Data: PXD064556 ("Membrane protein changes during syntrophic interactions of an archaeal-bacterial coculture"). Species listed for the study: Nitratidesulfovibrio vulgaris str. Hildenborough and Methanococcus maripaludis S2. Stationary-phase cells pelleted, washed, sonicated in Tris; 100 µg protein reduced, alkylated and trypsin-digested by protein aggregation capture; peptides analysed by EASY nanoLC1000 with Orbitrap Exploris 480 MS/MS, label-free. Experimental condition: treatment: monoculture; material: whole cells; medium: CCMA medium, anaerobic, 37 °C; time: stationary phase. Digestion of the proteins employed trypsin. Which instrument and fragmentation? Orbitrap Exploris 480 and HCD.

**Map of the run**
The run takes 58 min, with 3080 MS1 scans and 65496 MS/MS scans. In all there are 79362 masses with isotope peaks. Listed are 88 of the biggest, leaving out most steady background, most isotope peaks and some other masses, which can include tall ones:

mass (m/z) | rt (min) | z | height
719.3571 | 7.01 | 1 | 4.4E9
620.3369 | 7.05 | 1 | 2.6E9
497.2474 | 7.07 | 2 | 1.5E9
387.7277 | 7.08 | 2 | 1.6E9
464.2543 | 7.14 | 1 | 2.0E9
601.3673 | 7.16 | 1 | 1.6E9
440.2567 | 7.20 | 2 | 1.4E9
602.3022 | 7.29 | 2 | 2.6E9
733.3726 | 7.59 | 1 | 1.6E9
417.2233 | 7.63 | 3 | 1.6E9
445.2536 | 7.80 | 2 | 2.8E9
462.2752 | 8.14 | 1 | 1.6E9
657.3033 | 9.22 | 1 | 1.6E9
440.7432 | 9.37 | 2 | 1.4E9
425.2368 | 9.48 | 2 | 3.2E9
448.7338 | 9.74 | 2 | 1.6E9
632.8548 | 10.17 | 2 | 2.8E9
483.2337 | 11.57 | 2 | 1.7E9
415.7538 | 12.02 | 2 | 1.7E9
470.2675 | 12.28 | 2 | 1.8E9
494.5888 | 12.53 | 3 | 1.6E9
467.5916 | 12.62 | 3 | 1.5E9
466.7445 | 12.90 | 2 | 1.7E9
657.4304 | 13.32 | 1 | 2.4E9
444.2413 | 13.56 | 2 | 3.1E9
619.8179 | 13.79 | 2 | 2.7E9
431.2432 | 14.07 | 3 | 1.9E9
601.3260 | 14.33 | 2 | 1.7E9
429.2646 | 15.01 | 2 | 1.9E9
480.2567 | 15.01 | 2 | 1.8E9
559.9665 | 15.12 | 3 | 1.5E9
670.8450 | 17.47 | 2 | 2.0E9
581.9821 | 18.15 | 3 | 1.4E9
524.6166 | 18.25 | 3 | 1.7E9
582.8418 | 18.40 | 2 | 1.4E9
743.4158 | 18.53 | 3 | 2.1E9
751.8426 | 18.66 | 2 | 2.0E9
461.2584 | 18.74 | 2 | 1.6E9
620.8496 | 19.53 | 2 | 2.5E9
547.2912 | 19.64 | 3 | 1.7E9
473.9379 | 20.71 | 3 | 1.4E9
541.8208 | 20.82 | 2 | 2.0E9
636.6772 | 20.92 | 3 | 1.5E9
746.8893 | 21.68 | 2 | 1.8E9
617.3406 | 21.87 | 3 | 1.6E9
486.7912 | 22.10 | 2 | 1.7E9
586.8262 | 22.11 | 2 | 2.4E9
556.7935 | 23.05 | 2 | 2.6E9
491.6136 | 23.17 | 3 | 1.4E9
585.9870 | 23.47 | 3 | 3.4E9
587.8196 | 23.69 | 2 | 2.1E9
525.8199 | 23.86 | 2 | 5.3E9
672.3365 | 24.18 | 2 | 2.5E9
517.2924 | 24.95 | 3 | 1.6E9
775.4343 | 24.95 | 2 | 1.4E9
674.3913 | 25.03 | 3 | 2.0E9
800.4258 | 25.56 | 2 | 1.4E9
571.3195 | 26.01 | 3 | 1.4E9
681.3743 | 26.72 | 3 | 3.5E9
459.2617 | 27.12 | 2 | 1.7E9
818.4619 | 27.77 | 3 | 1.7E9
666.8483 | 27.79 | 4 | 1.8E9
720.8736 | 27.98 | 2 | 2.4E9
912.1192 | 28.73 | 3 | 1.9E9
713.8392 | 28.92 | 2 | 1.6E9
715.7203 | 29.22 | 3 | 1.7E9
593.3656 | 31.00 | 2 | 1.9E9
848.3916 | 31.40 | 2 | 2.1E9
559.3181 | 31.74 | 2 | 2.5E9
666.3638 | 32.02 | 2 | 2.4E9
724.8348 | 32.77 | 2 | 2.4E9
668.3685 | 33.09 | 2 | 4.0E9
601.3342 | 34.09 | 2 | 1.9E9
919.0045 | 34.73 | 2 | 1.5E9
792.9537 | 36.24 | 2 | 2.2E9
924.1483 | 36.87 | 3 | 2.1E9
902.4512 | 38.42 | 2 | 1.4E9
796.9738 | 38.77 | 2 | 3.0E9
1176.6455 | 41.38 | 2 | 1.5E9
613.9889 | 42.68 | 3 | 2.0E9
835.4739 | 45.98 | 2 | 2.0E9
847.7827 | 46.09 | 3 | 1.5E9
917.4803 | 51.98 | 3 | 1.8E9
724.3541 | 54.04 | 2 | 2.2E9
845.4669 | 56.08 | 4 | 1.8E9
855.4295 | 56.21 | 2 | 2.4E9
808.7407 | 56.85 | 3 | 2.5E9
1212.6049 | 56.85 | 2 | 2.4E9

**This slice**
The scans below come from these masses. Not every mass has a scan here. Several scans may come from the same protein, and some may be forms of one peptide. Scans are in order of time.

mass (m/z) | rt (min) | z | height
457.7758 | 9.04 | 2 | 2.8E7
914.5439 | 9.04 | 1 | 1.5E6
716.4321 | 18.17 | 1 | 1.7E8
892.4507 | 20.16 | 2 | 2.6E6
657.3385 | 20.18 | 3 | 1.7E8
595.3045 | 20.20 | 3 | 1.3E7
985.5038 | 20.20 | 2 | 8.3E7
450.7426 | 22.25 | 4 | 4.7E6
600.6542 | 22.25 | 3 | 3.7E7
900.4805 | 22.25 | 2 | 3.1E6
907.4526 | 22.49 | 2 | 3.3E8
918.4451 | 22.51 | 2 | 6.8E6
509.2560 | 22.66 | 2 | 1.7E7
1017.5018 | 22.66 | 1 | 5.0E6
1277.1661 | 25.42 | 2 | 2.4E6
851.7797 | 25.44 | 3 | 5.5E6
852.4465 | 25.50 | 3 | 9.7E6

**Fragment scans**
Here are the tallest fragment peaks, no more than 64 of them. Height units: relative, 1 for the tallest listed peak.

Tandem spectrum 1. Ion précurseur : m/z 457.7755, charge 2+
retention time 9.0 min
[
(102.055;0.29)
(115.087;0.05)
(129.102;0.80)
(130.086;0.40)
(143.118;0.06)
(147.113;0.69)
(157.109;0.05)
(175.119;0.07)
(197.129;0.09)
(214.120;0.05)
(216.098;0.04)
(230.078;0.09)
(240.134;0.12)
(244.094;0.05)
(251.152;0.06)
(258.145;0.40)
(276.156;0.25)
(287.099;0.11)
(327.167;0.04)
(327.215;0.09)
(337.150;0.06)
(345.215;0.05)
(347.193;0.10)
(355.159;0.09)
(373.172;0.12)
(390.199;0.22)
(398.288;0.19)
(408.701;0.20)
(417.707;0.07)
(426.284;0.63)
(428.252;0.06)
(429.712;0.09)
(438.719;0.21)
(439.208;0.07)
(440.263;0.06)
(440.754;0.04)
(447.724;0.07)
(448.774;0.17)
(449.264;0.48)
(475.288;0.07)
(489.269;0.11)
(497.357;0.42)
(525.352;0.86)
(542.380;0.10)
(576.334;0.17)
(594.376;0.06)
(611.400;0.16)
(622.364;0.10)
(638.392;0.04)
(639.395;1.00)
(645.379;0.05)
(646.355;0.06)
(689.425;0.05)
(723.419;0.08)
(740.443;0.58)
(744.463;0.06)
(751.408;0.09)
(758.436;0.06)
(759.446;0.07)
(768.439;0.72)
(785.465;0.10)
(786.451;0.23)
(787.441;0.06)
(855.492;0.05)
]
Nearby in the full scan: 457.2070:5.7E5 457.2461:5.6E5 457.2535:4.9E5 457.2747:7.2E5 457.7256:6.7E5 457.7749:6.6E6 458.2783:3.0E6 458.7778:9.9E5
Labelled peaks: 147.113 y1, 276.156 y2, 390.199 y3, 489.269 y4, 758.436 y7, 327.215 b3, 426.284 b4, 525.352 b5, 639.395 b6, 768.439 b7, 129.102 y1-H2O, 130.086 y1-NH3, 258.145 y2-H2O, 373.172 y3-NH3, 622.364 b6-NH3, 751.408 b7-NH3, 398.288 a4, 497.357 a5, 611.400 a6, 740.443 a7, 448.774 precursor-H2O++, 449.264 precursor-NH3++, 214.120 internal-VN, 216.098 internal-NE-CO, 244.094 internal-NE, 102.055 Imm-E
Peptide call: RGLVVNEK
Probability correct: 0.99
Alternative assignments: -

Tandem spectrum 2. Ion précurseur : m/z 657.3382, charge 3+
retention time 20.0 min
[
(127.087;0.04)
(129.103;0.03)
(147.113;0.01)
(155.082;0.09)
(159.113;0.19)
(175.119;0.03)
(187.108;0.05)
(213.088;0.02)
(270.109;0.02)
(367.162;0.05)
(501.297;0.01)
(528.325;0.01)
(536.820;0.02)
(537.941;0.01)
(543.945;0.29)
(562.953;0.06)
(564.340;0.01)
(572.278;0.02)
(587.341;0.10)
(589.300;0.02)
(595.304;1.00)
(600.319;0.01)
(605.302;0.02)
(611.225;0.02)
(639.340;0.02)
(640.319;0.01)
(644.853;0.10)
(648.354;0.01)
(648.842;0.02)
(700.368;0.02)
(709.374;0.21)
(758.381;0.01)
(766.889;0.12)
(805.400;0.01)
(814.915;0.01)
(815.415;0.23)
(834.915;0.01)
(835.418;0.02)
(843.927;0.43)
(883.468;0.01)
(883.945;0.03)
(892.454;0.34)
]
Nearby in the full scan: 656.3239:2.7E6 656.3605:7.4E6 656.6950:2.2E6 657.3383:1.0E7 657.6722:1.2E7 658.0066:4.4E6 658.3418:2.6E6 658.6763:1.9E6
Labelled peaks: 175.119 y1, 501.297 y9++, 536.820 y10++, 587.341 y11++, 644.853 y12++, 709.374 y13++, 766.889 y14++, 815.415 y15++, 843.927 y16++, 562.953 y16+++, 892.454 y17++, 595.304 y17+++, 187.108 b2, 600.319 y5-NH3, 700.368 y13-H2O++, 758.381 y14-NH3++, 834.915 y16-H2O++, 835.418 y16-NH3++, 883.945 y17-NH3++, 159.113 a2, 127.087 internal-PG-CO, 155.082 internal-PG, 213.088 internal-PD, 270.109 internal-GPD, 367.162 internal-PGPD
Peptide call: SVPGPDEDTATIAVQSARR
Probability correct: 0.80
Alternative assignments: SVPGPDEDTATISVQAARR (prob. 0.15)
The fragments do not clearly separate these candidates.

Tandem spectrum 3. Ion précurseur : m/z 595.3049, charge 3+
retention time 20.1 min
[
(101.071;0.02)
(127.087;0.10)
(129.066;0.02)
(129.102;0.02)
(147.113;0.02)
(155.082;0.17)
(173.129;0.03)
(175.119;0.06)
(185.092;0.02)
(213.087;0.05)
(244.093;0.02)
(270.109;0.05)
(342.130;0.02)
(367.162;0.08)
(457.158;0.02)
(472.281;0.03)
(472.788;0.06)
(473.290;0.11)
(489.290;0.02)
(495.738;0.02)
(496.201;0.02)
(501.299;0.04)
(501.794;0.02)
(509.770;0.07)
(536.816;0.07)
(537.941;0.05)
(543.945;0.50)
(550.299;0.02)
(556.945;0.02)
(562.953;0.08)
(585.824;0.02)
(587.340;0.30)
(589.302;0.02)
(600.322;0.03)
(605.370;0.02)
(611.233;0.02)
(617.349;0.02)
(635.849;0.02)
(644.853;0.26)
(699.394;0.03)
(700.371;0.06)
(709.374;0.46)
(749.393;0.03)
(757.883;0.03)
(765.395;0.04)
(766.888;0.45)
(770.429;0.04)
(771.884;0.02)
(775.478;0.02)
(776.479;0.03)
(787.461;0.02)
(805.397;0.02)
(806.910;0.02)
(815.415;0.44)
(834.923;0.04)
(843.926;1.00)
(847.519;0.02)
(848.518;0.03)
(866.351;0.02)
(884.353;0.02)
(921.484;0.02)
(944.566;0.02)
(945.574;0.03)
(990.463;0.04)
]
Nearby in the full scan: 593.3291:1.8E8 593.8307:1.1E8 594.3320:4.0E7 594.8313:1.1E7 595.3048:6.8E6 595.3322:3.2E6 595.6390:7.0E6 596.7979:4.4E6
Labelled peaks: 175.119 y1, 489.290 y4, 617.349 y5, 787.461 y7, 501.299 y9++, 536.816 y10++, 587.340 y11++, 644.853 y12++, 709.374 y13++, 766.888 y14++, 815.415 y15++, 543.945 y15+++, 843.926 y16++, 562.953 y16+++, 155.082 b2, 367.162 b4, 496.201 b5, 611.233 b6, 805.397 b16++, 600.322 y5-NH3, 699.394 y6-NH3, 770.429 y7-NH3, 635.849 y12-H2O++, 700.371 y13-H2O++, 757.883 y14-H2O++, 834.923 y16-H2O++, 866.351 b9-H2O, 127.087 a2, 589.302 precursor-H2O+++, 185.092 internal-PD-CO, 213.087 internal-PD, 270.109 internal-GPD, 342.130 internal-PDE, 457.158 internal-PDED, 101.071 Imm-Q
Peptide call: PGPDEDTATIAVQSARR
Probability correct: 0.99
Alternative assignments: -

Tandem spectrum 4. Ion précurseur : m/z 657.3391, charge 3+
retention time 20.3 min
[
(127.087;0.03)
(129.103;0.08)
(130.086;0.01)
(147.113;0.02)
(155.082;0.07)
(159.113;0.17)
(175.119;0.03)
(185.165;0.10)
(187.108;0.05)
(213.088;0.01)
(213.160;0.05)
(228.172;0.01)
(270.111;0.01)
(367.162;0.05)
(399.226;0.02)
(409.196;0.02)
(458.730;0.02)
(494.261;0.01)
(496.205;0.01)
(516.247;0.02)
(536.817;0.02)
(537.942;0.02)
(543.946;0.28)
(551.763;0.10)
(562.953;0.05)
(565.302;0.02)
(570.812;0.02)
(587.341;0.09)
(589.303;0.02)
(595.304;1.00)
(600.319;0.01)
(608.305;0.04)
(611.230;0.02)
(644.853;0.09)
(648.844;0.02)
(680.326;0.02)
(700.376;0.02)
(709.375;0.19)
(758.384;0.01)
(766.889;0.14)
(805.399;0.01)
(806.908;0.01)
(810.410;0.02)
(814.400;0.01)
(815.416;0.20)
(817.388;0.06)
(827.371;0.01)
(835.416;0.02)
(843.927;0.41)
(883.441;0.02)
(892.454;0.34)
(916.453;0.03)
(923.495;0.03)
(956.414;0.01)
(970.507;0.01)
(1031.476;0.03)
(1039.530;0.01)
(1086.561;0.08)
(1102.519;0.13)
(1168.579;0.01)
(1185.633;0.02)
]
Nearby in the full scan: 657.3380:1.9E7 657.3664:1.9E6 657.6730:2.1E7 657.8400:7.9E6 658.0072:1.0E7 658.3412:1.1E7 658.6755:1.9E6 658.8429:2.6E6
Against scan 3, this peptide measures about 186.10 Da heavier. The two peak together, so the shorter may have broken off the longer in the ion source. The peaks in common include that scan's y10++, y11++, y12++, y13++, y14++, y15++, y16++ and y16+++.
Labelled peaks: 175.119 y1, 536.817 y10++, 587.341 y11++, 644.853 y12++, 709.375 y13++, 766.889 y14++, 815.416 y15++, 843.927 y16++, 562.953 y16+++, 892.454 y17++, 595.304 y17+++, 187.108 b2, 600.319 y5-NH3, 700.376 y13-H2O++, 806.908 y15-NH3++, 835.416 y16-NH3++, 883.441 y17-H2O++, 159.113 a2, 127.087 internal-PG-CO, 155.082 internal-PG, 213.088 internal-PD, 270.111 internal-GPD, 367.162 internal-PGPD, 496.205 internal-PGPDE, 611.230 internal-PGPDED
Peptide call: SVPGPDEDTATIAVQSARR
Probability correct: 0.85
Alternative assignments: SVPGPDEDTATISVQAARR (prob. 0.15)
The fragments do not clearly separate these candidates.
Probable second peptide in the scan: VIADVHDAFAEK, 2+, precursor 657.84. Ions: 147.113 y1, 213.160 b2, 399.226 b4, 494.261 y4, 565.302 y5, 680.326 y6, 817.388 y7, 916.453 y8, 1031.476 y9, 1039.530 b10, 1102.519 y10

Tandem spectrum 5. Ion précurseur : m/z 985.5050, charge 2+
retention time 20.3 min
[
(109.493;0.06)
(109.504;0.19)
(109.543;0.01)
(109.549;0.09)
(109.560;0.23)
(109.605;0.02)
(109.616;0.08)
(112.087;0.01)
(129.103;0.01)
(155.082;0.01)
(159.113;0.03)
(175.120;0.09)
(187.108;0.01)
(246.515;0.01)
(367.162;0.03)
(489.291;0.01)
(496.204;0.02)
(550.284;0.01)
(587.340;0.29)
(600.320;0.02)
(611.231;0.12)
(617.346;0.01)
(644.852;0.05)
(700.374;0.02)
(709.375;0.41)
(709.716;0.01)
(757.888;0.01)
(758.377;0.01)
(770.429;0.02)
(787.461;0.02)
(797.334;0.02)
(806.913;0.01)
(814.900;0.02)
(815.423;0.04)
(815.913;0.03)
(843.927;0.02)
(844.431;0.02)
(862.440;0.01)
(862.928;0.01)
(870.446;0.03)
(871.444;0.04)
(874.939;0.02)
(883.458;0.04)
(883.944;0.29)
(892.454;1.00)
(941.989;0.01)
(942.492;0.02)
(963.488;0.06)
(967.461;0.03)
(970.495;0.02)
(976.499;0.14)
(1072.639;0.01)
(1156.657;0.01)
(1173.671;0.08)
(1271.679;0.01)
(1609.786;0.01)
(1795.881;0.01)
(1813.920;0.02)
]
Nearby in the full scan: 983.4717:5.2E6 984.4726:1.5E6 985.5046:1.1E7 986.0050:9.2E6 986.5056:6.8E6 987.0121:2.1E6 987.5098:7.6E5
Same neutral mass as scan 4, in a different charge state and at about the same time. Shared peaks include scan 4's b2, y1, y11++, y12++, y13++, y15++, y16++ and y17++.
Labelled peaks: 175.120 y1, 489.291 y4, 617.346 y5, 787.461 y7, 1173.671 y11, 587.340 y11++, 644.852 y12++, 709.375 y13++, 815.423 y15++, 843.927 y16++, 892.454 y17++, 941.989 y18++, 187.108 b2, 797.334 b8, 1795.881 b18, 600.320 y5-NH3, 770.429 y7-NH3, 1156.657 y11-NH3, 1271.679 y12-NH3, 700.374 y13-H2O++, 757.888 y14-H2O++, 758.377 y14-NH3++, 883.944 y17-NH3++, 159.113 a2, 976.499 precursor-H2O++, 155.082 internal-PG, 367.162 internal-PGPD, 496.204 internal-PGPDE, 611.231 internal-PGPDED, 112.087 Imm-R-NH3, 844.431 y16++ isotope, 942.492 y18++ isotope
Peptide call: SVPGPDEDTATIAVQSARR
Probability correct: 0.99
Alternative assignments: -

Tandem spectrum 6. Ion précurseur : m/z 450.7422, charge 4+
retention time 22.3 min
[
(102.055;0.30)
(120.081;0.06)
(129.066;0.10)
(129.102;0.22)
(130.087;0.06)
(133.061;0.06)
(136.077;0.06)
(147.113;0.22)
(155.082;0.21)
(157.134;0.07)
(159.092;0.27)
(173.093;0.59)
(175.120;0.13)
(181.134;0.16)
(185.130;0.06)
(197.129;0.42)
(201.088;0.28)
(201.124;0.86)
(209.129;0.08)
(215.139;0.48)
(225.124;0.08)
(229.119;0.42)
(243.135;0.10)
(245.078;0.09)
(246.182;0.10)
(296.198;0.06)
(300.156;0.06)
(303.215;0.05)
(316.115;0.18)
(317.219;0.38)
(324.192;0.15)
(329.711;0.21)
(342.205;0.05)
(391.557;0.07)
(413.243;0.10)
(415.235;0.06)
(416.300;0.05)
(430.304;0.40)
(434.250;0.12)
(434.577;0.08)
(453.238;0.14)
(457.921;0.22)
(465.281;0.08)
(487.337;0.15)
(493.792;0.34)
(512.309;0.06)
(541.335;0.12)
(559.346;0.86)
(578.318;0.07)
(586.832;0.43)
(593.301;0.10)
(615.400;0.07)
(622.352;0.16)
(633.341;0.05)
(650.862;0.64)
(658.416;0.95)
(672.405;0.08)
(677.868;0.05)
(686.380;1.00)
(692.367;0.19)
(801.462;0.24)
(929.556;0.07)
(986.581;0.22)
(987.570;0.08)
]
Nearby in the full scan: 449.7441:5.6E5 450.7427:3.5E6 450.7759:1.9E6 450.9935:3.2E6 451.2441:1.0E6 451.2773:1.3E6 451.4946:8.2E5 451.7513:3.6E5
Labelled peaks: 175.120 y1, 303.215 y2, 416.300 y3, 487.337 y4, 615.400 y5, 801.462 y7, 929.556 y8, 465.281 y8++, 986.581 y9, 493.792 y9++, 586.832 y10++, 391.557 y10+++, 622.352 y11++, 415.235 y11+++, 650.862 y12++, 686.380 y13++, 457.921 y13+++, 201.088 b2, 316.115 b3, 578.318 y10-NH3++, 677.868 y13-NH3++, 173.093 a2, 300.156 internal-DIA, 102.055 Imm-E, 159.092 Imm-W
Peptide call: AEDIAGAWGKDAQAIKR
Probability correct: 0.99
Alternative assignments: -

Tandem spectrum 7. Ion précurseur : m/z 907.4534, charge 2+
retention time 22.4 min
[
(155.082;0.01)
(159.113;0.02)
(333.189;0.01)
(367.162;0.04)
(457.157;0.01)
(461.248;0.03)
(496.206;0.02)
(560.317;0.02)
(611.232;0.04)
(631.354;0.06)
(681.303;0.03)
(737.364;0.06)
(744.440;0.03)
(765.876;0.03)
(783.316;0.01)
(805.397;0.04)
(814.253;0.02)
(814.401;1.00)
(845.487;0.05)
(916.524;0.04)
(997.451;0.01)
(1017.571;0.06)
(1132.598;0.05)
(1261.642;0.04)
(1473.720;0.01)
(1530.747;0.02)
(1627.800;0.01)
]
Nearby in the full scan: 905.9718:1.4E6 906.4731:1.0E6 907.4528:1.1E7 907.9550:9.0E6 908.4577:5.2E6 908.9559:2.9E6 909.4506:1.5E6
Relative to scan 5, this peptide measures about 156.10 Da lighter. Shifted by that mass, divided by the ion's charge: scan 5's y4 to 333.189 (y3 here), y5 to 461.248 (y4 here), y7 to 631.354 (y6 here), y11 to 1017.571 (y10 here), y15++ to 737.364 (y14++ here).
Labelled peaks: 333.189 y3, 461.248 y4, 560.317 y5, 631.354 y6, 744.440 y7, 845.487 y8, 916.524 y9, 1017.571 y10, 1132.598 y11, 1261.642 y12, 1473.720 y14, 737.364 y14++, 1530.747 y15, 765.876 y15++, 1627.800 y16, 814.401 y16++, 805.397 y16-H2O++, 159.113 a2, 155.082 internal-PG, 367.162 internal-PGPD, 457.157 internal-PDED, 496.206 internal-PGPDE, 611.232 internal-PGPDED
Peptide call: SVPGPDEDTATIAVQSAR
Probability correct: 0.99
Alternative assignments: -

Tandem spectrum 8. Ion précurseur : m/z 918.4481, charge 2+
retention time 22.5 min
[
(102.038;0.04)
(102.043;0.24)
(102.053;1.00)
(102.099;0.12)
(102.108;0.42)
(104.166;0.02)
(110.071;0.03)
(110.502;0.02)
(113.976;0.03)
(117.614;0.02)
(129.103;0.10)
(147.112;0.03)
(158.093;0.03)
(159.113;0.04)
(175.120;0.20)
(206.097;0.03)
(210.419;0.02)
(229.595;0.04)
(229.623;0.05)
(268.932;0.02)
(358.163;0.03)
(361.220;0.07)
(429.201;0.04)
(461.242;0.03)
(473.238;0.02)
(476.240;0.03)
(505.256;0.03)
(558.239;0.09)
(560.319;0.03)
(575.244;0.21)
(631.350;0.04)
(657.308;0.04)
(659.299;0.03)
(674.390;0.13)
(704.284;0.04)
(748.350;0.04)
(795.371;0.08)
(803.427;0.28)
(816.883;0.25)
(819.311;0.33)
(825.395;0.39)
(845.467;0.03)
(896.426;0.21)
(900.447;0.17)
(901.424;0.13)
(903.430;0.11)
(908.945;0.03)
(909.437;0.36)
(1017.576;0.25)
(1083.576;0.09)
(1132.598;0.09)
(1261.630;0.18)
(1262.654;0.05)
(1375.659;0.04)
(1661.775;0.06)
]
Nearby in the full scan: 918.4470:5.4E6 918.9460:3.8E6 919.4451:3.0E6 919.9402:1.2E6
Relative to scan 7, this peptide measures about 21.99 Da heavier. Recurring here: scan 7's y4, y5, y6, y10, y11 and y12. Moved by the same mass, divided by the ion's charge: that scan's y14++ to 748.350, y16++ to 825.395.
Labelled peaks: 175.120 y1, 461.242 y4, 560.319 y5, 631.350 y6, 1017.576 y10, 1132.598 y11, 1261.630 y12, 748.350 y14++, 825.395 y16++, 575.244 b6, 704.284 b7, 819.311 b8, 1375.659 b14, 1661.775 b17, 158.093 y1-NH3, 816.883 y16-NH3++, 159.113 a2, 909.437 precursor-H2O++
Peptide call: SVPGPDEDTATIAVQSAR with a sodium ion in place of a proton (+21.982 Da); the site is not settled
Probability correct: 0.90
Alternative assignments: -

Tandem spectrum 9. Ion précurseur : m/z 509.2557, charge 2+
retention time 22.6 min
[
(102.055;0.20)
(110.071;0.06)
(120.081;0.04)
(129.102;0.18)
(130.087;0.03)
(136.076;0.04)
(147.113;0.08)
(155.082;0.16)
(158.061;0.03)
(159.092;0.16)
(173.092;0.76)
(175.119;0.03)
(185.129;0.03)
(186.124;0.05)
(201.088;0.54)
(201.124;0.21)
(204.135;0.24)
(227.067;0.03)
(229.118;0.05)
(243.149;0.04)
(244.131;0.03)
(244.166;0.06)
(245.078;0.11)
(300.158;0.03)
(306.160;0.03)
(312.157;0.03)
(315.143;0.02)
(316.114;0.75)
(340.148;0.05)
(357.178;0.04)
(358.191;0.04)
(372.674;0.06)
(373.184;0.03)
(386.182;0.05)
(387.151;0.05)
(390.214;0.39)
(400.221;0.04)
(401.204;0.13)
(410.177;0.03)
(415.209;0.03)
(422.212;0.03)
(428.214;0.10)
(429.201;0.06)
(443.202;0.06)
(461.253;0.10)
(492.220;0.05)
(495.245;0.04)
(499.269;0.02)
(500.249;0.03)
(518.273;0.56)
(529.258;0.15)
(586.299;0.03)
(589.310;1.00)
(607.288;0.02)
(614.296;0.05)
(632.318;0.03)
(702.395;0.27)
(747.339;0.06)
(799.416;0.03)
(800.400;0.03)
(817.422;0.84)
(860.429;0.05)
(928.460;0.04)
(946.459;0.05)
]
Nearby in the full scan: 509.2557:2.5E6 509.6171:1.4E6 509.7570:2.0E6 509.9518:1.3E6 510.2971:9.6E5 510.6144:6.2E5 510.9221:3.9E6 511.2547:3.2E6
Against scan 6, this peptide measures about 782.44 Da lighter. Recurring here: that scan's b2 and b3. Moved by the same mass: that scan's y8 to 147.113 (y1 here), y9 to 204.135 (y2 here).
Labelled peaks: 147.113 y1, 204.135 y2, 390.214 y3, 461.253 y4, 518.273 y5, 589.310 y6, 702.395 y7, 817.422 y8, 946.459 y9, 201.088 b2, 316.114 b3, 429.201 b4, 129.102 y1-H2O, 130.087 y1-NH3, 186.124 y2-H2O, 373.184 y3-NH3, 799.416 y8-H2O, 800.400 y8-NH3, 928.460 y9-H2O, 173.092 a2, 401.204 a4, 500.249 precursor-H2O++, 185.129 internal-IA, 201.124 internal-DI-CO, 227.067 internal-ED-H2O, 229.118 internal-DI, 245.078 internal-ED, 300.158 internal-DIA, 315.143 internal-GAW, 357.178 internal-DIAG, 386.182 internal-AGAW, 102.055 Imm-E, 159.092 Imm-W
Peptide call: AEDIAGAWGK
Probability correct: 0.99
Alternative assignments: -

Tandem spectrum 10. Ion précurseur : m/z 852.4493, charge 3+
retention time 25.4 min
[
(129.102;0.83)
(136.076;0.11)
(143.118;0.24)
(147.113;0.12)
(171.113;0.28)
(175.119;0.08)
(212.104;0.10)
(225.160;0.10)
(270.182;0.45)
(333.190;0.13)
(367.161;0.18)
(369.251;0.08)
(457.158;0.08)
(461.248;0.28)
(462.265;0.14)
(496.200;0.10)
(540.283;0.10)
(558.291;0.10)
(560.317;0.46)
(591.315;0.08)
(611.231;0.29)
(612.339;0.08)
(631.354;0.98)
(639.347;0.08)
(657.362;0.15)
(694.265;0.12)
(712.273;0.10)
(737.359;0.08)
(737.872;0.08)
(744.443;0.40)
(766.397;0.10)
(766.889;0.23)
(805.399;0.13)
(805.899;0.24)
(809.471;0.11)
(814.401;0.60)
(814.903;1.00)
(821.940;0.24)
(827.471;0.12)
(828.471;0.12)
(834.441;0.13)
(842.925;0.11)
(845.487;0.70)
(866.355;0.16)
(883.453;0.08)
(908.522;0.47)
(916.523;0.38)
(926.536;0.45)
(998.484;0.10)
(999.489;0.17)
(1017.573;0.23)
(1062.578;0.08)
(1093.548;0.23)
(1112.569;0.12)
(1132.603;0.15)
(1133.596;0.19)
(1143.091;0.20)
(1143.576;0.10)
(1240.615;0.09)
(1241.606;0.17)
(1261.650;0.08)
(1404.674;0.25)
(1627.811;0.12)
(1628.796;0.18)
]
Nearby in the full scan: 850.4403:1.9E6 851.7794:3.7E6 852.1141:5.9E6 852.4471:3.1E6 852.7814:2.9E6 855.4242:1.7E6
Labelled peaks: 175.119 y1, 333.190 y3, 461.248 y4, 560.317 y5, 631.354 y6, 744.443 y7, 845.487 y8, 916.523 y9, 1017.573 y10, 1132.603 y11, 1261.650 y12, 737.359 y14++, 1627.811 y16, 814.401 y16++, 171.113 b2, 270.182 b3, 369.251 b4, 612.339 b6, 827.471 b8, 926.536 b9, 828.471 y8-NH3, 558.291 y11-NH3++, 805.399 y16-H2O++, 805.899 y16-NH3++, 908.522 b9-H2O, 143.118 a2, 367.161 internal-PGPD, 457.158 internal-PDED, 611.231 internal-PGPDED, 814.903 y16++ isotope, 1133.596 y11 isotope
Peptide call: GLVVNEKSVPGPDEDTATIAVQSAR picked at isotope +2
Probability correct: 0.99
Alternative assignments: -

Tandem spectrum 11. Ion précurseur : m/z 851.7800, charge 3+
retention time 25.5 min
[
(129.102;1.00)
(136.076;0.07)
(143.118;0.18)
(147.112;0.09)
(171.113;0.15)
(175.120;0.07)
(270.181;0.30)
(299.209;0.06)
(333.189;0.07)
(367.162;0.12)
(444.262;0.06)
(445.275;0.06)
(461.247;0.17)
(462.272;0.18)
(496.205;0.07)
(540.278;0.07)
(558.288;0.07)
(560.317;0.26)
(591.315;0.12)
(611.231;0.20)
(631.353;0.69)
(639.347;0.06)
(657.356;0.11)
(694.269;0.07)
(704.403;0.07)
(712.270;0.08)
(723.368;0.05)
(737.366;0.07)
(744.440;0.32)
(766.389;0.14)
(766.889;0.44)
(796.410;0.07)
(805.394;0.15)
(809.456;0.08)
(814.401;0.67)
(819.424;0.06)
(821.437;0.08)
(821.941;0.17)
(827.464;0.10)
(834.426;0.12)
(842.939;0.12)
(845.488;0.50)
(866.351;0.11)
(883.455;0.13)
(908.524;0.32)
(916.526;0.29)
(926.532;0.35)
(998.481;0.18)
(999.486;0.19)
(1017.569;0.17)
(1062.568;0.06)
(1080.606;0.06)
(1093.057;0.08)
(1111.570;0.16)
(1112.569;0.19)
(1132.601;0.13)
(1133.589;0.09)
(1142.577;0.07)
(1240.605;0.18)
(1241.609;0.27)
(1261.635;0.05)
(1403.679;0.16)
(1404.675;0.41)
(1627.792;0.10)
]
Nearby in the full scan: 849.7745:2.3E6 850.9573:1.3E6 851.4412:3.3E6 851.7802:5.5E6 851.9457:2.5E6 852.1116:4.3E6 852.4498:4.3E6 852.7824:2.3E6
Compared with scan 7, the neutral mass is about 739.43 Da heavier. Recurring here: scan 7's y8, y9, y10, y11, y12, y14++, y16 and y16++.
Labelled peaks: 175.120 y1, 333.189 y3, 461.247 y4, 560.317 y5, 631.353 y6, 744.440 y7, 845.488 y8, 916.526 y9, 1017.569 y10, 1132.601 y11, 1261.635 y12, 737.366 y14++, 1627.792 y16, 814.401 y16++, 1142.577 y22++, 171.113 b2, 270.181 b3, 827.464 b8, 926.532 b9, 1080.606 b11, 558.288 y11-NH3++, 805.394 y16-H2O++, 809.456 b8-H2O, 908.524 b9-H2O, 143.118 a2, 367.162 internal-PGPD, 496.205 internal-PGPDE, 611.231 internal-PGPDED
Peptide call: GLVVNEKSVPGPDEDTATIAVQSAR
Probability correct: 0.99
Alternative assignments: -
Probable second peptide in the scan: GIKYELDSSTYNALK, 2+, precursor 851.44. Ions: 147.112 y1, 299.209 b3, 445.275 y4, 462.272 b4, 591.315 b5, 704.403 b6, 819.424 b7, 883.455 y8, 998.481 y9, 1111.570 y10, 1240.605 y11, 1403.679 y12

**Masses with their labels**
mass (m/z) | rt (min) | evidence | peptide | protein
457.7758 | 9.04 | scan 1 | RGLVVNEK | MMP1211 (or a close relative)
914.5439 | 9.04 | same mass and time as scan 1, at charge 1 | RGLVVNEK | MMP1211 (or a close relative)
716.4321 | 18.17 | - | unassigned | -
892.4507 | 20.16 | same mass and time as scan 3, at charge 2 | PGPDEDTATIAVQSARR | MMP1211
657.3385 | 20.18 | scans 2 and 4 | SVPGPDEDTATIAVQSARR | MMP1211
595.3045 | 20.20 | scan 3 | PGPDEDTATIAVQSARR | MMP1211
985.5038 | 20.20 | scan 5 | SVPGPDEDTATIAVQSARR | MMP1211
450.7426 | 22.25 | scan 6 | AEDIAGAWGKDAQAIKR | MMP1211 (or a close relative)
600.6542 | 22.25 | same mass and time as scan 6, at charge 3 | AEDIAGAWGKDAQAIKR | MMP1211 (or a close relative)
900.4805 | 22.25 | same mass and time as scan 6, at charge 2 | AEDIAGAWGKDAQAIKR | MMP1211 (or a close relative)
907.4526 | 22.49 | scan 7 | SVPGPDEDTATIAVQSAR | MMP1211
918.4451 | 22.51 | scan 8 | SVPGPDEDTATIAVQSAR + a sodium ion in place of a proton (+21.982 Da) (site open) | MMP1211
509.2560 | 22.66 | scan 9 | AEDIAGAWGK | MMP1211 (or a close relative)
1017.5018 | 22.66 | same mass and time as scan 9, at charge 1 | AEDIAGAWGK | MMP1211 (or a close relative)
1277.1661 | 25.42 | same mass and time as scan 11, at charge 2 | GLVVNEKSVPGPDEDTATIAVQSAR | MMP1211
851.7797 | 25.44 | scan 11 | GLVVNEKSVPGPDEDTATIAVQSAR | MMP1211
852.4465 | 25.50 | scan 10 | GLVVNEKSVPGPDEDTATIAVQSAR picked at isotope +2 | MMP1211

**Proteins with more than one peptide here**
- Scans 1, 3, 4, 5, 6, 7, 8, 9, 10 and 11: 7 peptides of Hydroxymethylglutaryl-CoA synthase (MMP1211, Q6LXY3). These scans cover residues 20-62 of its 349 residues. 3 of the peptides could also come from a close relative. Scan 2 may belong here too.